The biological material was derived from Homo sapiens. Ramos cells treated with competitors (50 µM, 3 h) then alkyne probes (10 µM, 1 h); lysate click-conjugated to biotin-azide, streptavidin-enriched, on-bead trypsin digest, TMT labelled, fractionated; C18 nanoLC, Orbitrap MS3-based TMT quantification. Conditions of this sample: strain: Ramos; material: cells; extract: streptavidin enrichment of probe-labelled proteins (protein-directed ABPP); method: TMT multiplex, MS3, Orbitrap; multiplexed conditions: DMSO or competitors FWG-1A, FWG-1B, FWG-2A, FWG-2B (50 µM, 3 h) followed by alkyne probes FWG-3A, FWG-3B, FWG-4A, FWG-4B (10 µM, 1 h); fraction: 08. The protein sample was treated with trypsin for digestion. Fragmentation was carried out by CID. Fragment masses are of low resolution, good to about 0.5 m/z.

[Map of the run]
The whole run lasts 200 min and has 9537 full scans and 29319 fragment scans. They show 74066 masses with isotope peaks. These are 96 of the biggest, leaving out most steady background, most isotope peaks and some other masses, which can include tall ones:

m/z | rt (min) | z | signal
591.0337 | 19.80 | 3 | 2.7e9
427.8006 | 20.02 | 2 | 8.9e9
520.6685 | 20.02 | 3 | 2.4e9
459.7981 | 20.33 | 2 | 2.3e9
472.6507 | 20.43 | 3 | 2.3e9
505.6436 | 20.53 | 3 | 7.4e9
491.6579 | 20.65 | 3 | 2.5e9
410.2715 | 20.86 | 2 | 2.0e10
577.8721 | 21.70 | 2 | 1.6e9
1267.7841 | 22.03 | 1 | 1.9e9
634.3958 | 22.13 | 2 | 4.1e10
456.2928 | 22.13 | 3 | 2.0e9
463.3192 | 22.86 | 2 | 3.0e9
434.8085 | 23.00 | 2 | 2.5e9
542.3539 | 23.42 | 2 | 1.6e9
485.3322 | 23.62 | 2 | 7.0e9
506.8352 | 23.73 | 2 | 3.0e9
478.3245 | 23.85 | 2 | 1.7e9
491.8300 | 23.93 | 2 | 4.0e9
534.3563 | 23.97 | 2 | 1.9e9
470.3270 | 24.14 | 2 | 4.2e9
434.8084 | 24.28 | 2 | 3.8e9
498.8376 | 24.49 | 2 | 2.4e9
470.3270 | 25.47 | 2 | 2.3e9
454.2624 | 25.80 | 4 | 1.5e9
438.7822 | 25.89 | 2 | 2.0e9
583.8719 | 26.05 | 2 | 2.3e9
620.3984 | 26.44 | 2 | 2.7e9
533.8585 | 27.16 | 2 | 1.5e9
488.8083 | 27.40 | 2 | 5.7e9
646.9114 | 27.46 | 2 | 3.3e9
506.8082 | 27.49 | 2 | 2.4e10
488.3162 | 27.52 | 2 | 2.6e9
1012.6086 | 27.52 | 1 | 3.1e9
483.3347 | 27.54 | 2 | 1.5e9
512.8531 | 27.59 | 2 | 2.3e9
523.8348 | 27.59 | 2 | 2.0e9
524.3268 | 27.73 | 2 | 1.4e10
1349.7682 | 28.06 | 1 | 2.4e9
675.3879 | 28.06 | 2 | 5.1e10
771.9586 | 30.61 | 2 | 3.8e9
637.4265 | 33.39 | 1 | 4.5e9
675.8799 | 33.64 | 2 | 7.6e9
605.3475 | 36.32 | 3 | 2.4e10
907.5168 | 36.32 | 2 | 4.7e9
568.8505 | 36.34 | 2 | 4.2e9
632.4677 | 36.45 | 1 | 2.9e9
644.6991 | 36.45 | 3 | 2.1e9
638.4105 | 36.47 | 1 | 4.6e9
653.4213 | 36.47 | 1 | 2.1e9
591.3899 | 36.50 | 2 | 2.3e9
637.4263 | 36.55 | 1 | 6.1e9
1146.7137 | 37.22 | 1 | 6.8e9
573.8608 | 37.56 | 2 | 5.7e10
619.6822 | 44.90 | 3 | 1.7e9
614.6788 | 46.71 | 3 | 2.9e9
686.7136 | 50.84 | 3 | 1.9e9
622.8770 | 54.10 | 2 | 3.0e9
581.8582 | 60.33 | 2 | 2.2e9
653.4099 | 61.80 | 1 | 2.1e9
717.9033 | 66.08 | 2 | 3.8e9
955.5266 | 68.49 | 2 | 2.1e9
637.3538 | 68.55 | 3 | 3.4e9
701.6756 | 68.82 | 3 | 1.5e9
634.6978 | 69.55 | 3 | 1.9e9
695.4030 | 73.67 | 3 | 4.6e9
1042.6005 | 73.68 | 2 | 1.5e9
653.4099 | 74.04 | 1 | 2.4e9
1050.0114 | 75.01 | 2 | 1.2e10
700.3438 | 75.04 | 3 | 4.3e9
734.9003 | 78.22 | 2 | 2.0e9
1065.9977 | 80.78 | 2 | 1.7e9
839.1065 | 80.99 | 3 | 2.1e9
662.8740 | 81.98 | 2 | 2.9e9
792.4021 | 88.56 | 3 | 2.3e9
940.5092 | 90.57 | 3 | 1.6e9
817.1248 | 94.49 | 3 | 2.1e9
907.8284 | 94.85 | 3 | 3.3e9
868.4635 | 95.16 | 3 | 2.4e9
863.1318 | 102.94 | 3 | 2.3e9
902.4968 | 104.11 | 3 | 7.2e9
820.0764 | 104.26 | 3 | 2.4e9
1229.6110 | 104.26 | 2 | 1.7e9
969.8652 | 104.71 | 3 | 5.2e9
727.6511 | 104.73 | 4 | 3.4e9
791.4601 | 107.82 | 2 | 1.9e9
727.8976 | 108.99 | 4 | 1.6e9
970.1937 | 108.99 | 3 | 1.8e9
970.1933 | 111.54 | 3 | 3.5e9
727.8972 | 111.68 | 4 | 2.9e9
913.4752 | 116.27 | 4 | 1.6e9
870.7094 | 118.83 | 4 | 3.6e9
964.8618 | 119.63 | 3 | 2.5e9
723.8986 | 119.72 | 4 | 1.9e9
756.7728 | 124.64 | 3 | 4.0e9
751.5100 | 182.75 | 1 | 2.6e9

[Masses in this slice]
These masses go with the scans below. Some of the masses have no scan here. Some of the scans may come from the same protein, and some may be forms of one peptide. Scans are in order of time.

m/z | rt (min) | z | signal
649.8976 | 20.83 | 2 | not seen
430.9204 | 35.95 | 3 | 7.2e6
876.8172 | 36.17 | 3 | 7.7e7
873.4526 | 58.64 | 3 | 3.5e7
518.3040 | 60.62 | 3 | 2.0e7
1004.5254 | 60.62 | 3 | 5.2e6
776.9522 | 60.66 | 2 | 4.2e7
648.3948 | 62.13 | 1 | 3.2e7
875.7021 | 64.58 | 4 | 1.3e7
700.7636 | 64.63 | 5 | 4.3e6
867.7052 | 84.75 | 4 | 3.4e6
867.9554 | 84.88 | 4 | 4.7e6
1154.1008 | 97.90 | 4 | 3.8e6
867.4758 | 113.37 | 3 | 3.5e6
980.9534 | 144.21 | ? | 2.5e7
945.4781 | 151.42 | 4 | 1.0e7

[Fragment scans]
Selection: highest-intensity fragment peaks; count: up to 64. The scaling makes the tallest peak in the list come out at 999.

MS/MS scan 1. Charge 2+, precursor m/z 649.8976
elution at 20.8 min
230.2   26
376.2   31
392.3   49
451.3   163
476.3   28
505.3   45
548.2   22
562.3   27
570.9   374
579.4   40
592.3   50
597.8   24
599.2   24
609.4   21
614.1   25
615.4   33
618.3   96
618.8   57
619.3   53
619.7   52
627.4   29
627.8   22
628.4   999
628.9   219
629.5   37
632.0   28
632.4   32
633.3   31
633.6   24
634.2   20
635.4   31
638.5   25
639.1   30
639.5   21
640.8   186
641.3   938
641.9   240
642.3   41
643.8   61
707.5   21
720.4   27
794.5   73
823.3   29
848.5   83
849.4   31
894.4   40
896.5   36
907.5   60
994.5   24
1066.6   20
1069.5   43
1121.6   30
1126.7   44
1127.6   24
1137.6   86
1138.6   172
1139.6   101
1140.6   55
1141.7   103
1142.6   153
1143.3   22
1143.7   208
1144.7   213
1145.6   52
Fragment assignments: nothing assigned
Candidate: no peptide assigned

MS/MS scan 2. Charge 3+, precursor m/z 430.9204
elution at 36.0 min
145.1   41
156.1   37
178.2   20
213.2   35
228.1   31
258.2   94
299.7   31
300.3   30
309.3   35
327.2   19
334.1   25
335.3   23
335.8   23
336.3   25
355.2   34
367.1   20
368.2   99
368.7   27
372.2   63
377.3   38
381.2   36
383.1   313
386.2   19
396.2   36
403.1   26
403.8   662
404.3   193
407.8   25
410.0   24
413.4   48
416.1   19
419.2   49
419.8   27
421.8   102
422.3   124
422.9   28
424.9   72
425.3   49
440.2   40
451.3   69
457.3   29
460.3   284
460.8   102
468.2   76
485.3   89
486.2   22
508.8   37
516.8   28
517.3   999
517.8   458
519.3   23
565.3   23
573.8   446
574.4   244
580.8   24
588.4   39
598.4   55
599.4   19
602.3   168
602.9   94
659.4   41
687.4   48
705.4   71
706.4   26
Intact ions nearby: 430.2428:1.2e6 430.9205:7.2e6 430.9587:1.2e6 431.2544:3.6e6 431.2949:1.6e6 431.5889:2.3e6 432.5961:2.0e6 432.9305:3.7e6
Fragment assignments: 451.3: y1, 598.4: y2, 368.2: y3(2+), 403.8: y4(2+), 460.3: y5(2+), 517.3: y6(2+), 573.8: y7(2+), 383.1: y7(3+), 602.3: y8(2+), 145.1: b2, 258.2: b3, 372.2: b4, 485.3: b5, 486.2: b5 iso1, 599.4: y2 iso1
Candidate: SGLNIAHFK(+304.21) (0.99)

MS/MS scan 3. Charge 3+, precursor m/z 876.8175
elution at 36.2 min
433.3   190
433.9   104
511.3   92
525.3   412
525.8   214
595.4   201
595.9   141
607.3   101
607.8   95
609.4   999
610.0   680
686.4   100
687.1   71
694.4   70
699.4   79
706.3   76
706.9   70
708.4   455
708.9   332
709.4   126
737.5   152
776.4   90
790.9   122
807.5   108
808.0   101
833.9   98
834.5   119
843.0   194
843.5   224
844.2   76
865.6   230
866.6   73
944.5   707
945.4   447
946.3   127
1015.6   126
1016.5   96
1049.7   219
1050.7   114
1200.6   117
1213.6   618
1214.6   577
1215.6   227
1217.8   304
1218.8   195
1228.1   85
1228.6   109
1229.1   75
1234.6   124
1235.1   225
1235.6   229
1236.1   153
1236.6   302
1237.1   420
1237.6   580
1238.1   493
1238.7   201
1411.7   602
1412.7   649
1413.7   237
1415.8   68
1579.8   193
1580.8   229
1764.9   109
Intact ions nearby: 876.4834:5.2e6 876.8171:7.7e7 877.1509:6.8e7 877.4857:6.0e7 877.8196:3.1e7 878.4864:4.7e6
Fragment assignments: 776.4: y7, 944.5: y9, 1015.6: y10, 1213.6: y12, 607.3: y12(2+), 1411.7: y14, 706.3: y14(2+), 1579.8: y16, 790.9: y16(2+), 833.9: y17(2+), 737.5: b1, 865.6: b2, 433.3: b2(2+), 1049.7: b4, 525.3: b4(2+), 1217.8: b6, 609.4: b6(2+), 1415.8: b8, 708.4: b8(2+), 807.5: b10(2+), 843.0: b11(2+), 1228.1: b19(2+), 1200.6: b6-17, 699.4: b8-18(2+), 866.6: b2 iso1, 945.4: y9 iso1, 1016.5: y10 iso1, 1050.7: b4 iso1, 1214.6: y12 iso1, 1218.8: b6 iso1, 1412.7: y14 iso1, 1580.8: y16 iso1
Candidate: (+304.21)-K(+304.21)QPSPAPTPTAPAGAAC(+57.02)LER (0.99)

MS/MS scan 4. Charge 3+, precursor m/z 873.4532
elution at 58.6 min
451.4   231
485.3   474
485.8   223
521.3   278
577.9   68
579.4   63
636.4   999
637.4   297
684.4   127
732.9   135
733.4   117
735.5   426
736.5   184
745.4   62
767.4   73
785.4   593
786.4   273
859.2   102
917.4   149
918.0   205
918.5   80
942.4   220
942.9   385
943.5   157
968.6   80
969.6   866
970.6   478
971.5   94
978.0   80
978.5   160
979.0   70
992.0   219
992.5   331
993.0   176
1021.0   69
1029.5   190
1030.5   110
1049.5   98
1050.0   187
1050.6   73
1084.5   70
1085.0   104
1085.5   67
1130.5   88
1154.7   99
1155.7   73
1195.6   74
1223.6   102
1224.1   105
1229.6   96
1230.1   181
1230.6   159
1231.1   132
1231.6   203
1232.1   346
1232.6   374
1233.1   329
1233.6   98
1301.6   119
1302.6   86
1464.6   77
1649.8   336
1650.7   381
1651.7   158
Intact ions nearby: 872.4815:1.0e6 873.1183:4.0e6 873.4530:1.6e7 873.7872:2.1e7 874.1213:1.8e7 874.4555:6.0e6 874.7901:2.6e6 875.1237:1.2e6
Fragment assignments: 451.4: y1, 579.4: y2, 636.4: y3, 735.5: y4, 969.6: y6, 485.3: y6(2+), 1154.7: y8, 577.9: y8(2+), 918.0: y14(2+), 1050.0: y16(2+), 521.3: b2, 684.4: b3, 785.4: b4, 1029.5: b6, 1130.5: b7, 1301.6: b9, 1464.6: b10, 732.9: b10(2+), 1649.8: b12, 942.9: b14(2+), 992.5: b15(2+), 1021.0: b16(2+), 1085.0: b17(2+), 767.4: b4-18, 637.4: y3 iso1, 736.5: y4 iso1, 786.4: b4 iso1, 970.6: y6 iso1, 1030.5: b6 iso1, 1155.7: y8 iso1, 1302.6: b9 iso1, 1650.7: b12 iso1
Candidate: (+304.21)-TDYTPFTGNYGQPHVGQK(+304.21) (0.99)

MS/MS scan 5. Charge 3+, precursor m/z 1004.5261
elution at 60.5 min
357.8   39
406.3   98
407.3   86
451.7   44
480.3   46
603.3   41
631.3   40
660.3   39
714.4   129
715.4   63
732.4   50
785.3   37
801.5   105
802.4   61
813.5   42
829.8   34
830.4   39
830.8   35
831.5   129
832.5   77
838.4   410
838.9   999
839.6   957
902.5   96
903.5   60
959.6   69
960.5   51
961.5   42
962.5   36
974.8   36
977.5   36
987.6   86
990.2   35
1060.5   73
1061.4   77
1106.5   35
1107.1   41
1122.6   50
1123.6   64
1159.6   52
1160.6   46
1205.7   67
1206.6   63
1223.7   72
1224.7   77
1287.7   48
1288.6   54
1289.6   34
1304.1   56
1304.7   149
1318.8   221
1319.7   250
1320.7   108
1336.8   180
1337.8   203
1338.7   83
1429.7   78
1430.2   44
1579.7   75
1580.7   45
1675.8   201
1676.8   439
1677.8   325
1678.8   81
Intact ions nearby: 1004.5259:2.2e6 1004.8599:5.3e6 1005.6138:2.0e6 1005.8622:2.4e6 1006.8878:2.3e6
Fragment assignments: 714.4: y6, 801.5: y7, 1060.5: y9, 1159.6: y10, 1287.7: y11, 1675.8: y15, 838.9: y15(2+), 406.3: b1, 631.3: b3, 732.4: b4, 831.5: b5, 902.5: b6, 959.6: b7, 1122.6: b8, 1223.7: b9, 1336.8: b10, 813.5: b5-18, 1205.7: b9-18, 1318.8: b10-18, 1319.7: b10-17, 603.3: a3, 802.4: y7 iso1, 832.5: b5 iso1, 903.5: b6 iso1, 960.5: b7 iso1, 1160.6: y10 iso1, 1320.7: b10-17 iso1
Candidate: (+304.21)-TPQTVAGYTIPPGHQVC(+57.02)VSPTVNQR (0.99)

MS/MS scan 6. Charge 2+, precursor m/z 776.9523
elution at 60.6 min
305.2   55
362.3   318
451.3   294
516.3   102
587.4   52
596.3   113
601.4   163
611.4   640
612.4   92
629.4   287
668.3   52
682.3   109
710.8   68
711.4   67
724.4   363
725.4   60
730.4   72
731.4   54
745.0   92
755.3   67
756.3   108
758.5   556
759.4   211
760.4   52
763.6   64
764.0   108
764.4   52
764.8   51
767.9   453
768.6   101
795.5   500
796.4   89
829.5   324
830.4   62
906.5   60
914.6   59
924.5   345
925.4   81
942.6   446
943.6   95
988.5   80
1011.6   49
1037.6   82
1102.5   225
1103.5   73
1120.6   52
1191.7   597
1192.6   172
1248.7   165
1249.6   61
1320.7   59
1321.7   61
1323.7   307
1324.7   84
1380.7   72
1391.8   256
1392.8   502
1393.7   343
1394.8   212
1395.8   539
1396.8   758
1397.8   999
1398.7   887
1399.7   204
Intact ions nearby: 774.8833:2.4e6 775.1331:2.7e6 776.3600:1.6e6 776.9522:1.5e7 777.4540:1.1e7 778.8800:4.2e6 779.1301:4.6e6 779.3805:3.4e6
Fragment assignments: 451.3: y1, 611.4: y2, 724.4: y3, 795.5: y4, 924.5: y5, 1037.6: y6, 1191.7: y8, 596.3: y8(2+), 362.3: b1, 516.3: b3, 629.4: b4, 758.5: b5, 829.5: b6, 942.6: b7, 1102.5: b8, 906.5: y5-18, 587.4: y8-18(2+), 601.4: a4, 730.4: a5, 914.6: a7, 767.9: prec-18(2+), 612.4: y2 iso1, 725.4: y3 iso1, 759.4: b5 iso1, 796.4: y4 iso1, 830.4: b6 iso1, 925.4: y5 iso1, 943.6: b7 iso1, 1103.5: b8 iso1, 1192.6: y8 iso1
Candidate: (+304.21)-GPGLEALC(+57.02)K(+304.21) (0.99)

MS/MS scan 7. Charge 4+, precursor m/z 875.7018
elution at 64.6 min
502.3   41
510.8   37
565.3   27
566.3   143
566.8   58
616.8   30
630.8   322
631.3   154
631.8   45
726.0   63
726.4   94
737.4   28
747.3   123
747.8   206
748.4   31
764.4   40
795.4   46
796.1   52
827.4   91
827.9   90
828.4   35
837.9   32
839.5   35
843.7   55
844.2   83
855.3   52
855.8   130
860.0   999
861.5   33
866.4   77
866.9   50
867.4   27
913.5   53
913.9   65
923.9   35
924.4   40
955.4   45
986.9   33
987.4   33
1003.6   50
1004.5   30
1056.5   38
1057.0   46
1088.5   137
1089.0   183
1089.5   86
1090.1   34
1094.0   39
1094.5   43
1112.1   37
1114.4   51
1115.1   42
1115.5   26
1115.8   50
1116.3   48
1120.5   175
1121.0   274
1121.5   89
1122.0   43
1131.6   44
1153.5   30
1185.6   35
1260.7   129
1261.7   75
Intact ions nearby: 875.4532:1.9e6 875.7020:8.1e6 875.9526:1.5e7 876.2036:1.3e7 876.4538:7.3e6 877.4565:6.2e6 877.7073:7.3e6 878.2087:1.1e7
Fragment assignments: 913.5: y13(2+), 1121.0: y17(2+), 747.8: y17(3+), 565.3: b2, 737.4: b4, 1003.6: b6, 1131.6: b7, 566.3: b7(2+), 1260.7: b8, 630.8: b8(2+), 923.9: b14(2+), 827.4: y11(2+) or y19-18(3+), 1004.5: b6 iso1, 1261.7: b8 iso1
Candidate: (+304.21)-FLATEHQEPGLM(+15.99)GDGM(+15.99)YNQVRPQIK(+304.21) (0.90)

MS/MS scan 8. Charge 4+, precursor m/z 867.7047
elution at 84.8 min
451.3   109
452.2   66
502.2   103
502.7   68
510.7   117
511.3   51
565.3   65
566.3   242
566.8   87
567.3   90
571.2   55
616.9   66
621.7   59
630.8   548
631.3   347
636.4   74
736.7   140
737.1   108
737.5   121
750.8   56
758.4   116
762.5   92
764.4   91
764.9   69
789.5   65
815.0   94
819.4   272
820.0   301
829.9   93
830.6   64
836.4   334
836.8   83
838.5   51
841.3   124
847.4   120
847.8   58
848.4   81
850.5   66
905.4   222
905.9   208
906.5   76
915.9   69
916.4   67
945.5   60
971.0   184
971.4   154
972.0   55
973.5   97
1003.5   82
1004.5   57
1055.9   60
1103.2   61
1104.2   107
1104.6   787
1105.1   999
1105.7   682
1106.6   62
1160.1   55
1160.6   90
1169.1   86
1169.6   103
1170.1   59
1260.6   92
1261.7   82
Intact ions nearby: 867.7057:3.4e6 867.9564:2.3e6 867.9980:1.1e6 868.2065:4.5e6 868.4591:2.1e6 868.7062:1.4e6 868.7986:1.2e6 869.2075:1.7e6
Against scan 7, the neutral mass is about 31.99 Da lighter. The peaks in common include scan 7's b2, b6, b7(2+), b8 and b8(2+). Moved by the same mass, divided by the ion's charge: scan 7's y17(2+) to 1105.1.
Fragment assignments: 451.3: y1, 789.5: y4, 945.5: y5, 819.4: y11(2+), 905.9: y13(2+), 971.0: y14(2+), 1055.9: y16(2+), 1105.1: y17(2+), 1169.6: y18(2+), 565.3: b2, 636.4: b3, 1003.5: b6, 502.2: b6(2+), 566.3: b7(2+), 1260.6: b8, 630.8: b8(2+), 764.4: b11(2+), 829.9: b12(2+), 915.9: b14(2+), 1160.1: y18-18(2+), 838.5: a5, 1004.5: b6 iso1, 1261.7: b8 iso1
Candidate: (+304.21)-FLATEHQEPGLMGDGMYNQVRPQIK(+304.21) (0.99)

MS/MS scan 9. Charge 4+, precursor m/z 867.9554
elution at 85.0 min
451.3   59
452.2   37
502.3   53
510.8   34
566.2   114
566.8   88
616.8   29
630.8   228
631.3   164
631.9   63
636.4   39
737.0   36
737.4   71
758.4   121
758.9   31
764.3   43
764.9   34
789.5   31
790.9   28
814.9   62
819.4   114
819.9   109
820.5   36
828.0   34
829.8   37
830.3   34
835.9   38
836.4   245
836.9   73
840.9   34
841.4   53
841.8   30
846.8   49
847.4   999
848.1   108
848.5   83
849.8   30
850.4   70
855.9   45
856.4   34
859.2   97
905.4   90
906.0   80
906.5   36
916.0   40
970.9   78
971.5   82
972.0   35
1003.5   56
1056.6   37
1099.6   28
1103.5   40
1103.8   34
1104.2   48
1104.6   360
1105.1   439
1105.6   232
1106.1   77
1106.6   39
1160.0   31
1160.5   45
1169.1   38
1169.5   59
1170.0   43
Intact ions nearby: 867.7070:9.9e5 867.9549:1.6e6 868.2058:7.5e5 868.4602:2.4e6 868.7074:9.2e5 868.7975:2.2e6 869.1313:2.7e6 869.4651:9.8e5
Fragment assignments: 451.3: y1, 789.5: y4, 819.4: y11(2+), 906.0: y13(2+), 971.5: y14(2+), 1105.1: y17(2+), 1169.1: y18(2+), 636.4: b3, 737.4: b4, 1003.5: b6, 566.2: b7(2+), 630.8: b8(2+), 916.0: b14(2+)
Candidate: (+304.21)-FLATEHQEPGLMGDGMYNQVRPQIK(+304.21) isolated at M+1 (0.98)

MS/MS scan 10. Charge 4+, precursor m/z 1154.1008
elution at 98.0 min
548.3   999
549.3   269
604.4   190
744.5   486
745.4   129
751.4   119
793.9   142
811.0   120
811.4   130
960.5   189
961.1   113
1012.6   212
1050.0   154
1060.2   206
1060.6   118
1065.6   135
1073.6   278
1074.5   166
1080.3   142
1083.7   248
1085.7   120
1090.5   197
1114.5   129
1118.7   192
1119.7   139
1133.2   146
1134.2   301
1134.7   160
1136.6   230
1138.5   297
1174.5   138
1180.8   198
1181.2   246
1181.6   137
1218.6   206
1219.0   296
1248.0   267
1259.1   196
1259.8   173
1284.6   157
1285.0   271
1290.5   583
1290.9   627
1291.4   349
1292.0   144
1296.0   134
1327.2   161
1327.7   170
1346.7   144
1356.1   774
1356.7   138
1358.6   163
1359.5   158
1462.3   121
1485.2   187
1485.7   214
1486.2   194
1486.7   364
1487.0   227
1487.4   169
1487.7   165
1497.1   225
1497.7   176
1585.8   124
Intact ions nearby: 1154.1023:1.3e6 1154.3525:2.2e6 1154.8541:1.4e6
Fragment assignments: 548.3: y2, 744.5: y4, 960.5: y6, 1073.6: y7, 1327.7: y19(2+), 604.4: b3, 751.4: b4, 1012.6: b7, 1358.6: b10, 1486.7: b11, 1585.8: b12, 1290.5: b31(3+), 1356.1: b33(3+), 1065.6: b8-18, 1083.7: b8 or b18-18(2+), 1259.1: y30(3+) or y18(2+), 549.3: y2 iso1, 745.4: y4 iso1, 1074.5: y7 iso1, 1359.5: b10 iso1
Candidate: (+304.21)-SVIFSSSAC(+57.02)DQVSTSVHSYSGVSSLDK(+304.21)DLSEPVPK(+304.21) isolated at M+1 (0.95)

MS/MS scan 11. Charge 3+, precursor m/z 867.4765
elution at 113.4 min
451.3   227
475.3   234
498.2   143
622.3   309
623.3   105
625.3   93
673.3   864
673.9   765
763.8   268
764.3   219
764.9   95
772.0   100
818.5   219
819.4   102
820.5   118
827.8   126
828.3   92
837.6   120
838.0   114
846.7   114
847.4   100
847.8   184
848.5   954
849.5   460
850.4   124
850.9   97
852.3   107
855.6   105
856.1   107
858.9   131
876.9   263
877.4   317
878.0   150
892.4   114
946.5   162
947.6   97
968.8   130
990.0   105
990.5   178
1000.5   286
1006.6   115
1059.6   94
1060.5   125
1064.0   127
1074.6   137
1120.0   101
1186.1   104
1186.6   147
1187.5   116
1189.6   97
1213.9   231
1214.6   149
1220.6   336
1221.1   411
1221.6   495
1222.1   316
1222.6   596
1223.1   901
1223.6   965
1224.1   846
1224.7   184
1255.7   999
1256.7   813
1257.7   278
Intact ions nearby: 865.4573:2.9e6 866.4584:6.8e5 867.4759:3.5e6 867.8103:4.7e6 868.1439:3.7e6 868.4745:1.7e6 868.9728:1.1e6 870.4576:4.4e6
Fragment assignments: 818.5: y7, 946.5: y8, 1059.6: y9, 1255.7: y11, 763.8: y13(2+), 877.4: y15(2+), 990.5: y17(2+), 475.3: b2, 622.3: b3, 848.5: b5, 1074.6: b7, 673.3: b9(2+), 827.8: b12(2+), 892.4: b13(2+), 1213.9: b19(2+), 820.5: a5, 623.3: b3 iso1, 819.4: y7 iso1, 849.5: b5 iso1, 947.6: y8 iso1, 1256.7: y11 iso1
Candidate: (+304.21)-GIFPEPERDPVIQIC(+57.02)SLGLR (0.99)

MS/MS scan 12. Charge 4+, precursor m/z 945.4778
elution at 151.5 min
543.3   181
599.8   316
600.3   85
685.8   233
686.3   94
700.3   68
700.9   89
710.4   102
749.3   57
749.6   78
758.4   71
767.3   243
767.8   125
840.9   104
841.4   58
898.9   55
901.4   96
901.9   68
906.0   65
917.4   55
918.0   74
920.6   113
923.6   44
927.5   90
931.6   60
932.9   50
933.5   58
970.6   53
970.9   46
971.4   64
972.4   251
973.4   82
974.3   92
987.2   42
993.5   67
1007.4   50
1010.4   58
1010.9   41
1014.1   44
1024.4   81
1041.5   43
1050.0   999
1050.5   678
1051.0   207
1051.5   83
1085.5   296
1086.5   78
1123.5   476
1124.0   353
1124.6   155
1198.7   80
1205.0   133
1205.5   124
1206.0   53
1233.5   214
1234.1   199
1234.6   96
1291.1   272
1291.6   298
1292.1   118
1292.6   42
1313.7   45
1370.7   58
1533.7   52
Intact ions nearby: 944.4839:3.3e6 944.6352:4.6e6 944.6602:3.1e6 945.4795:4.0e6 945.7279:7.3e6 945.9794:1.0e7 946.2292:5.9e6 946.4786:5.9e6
Fragment assignments: 901.4: y15(2+), 1050.0: y18(2+), 1123.5: y19(2+), 1205.0: y20(2+), 1233.5: y21(2+), 1291.6: y22(2+), 898.9: y23(3+), 710.4: b3, 972.4: b5, 1085.5: b6, 543.3: b6(2+), 1198.7: b7, 599.8: b7(2+), 1313.7: b8, 1370.7: b9, 1533.7: b10, 973.4: b5 iso1, 1086.5: b6 iso1
Candidate: (+304.21)-LYEFDLIDGYFPTVNYTTM(+15.99)IHTPENPVIR (0.90)

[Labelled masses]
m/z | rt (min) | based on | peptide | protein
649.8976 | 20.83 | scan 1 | unlabelled | -
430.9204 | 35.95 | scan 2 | SGLNIAHFK(+304.21) | CYP51A1
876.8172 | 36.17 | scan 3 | (+304.21)-K(+304.21)QPSPAPTPTAPAGAAC(+57.02)LER | BACH2
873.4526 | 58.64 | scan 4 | (+304.21)-TDYTPFTGNYGQPHVGQK(+304.21) | BACH2
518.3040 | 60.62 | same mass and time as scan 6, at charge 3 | (+304.21)-GPGLEALC(+57.02)K(+304.21) | BACH2
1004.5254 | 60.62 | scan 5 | (+304.21)-TPQTVAGYTIPPGHQVC(+57.02)VSPTVNQR | CYP51A1
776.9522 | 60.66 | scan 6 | (+304.21)-GPGLEALC(+57.02)K(+304.21) | BACH2
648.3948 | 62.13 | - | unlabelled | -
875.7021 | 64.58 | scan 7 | (+304.21)-FLATEHQEPGLM(+15.99)GDGM(+15.99)YNQVRPQIK(+304.21) | BACH2
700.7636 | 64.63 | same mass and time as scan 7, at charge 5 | (+304.21)-FLATEHQEPGLM(+15.99)GDGM(+15.99)YNQVRPQIK(+304.21) | BACH2
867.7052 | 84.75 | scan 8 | (+304.21)-FLATEHQEPGLMGDGMYNQVRPQIK(+304.21) | BACH2
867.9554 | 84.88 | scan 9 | (+304.21)-FLATEHQEPGLMGDGMYNQVRPQIK(+304.21) isolated at M+1 | BACH2
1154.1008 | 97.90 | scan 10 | (+304.21)-SVIFSSSAC(+57.02)DQVSTSVHSYSGVSSLDK(+304.21)DLSEPVPK(+304.21) isolated at M+1 | BACH2
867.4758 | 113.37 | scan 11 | (+304.21)-GIFPEPERDPVIQIC(+57.02)SLGLR | POLD1
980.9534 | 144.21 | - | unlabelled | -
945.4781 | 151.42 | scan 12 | (+304.21)-LYEFDLIDGYFPTVNYTTM(+15.99)IHTPENPVIR | CYP51A1

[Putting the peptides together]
- Scans 2, 5 and 12: 3 peptides of Lanosterol 14-alpha demethylase (CYP51A1, Q16850). These scans cover residues 167-175, 392-416 and 475-503 of its 509 residues.
- Scans 3, 4, 6, 7, 8, 9 and 10: 5 peptides of Transcription regulator protein BACH2 (BACH2, Q9BYV9). These scans cover residues 312-331, 383-400, 413-421, 430-464 and 556-580 of its 841 residues.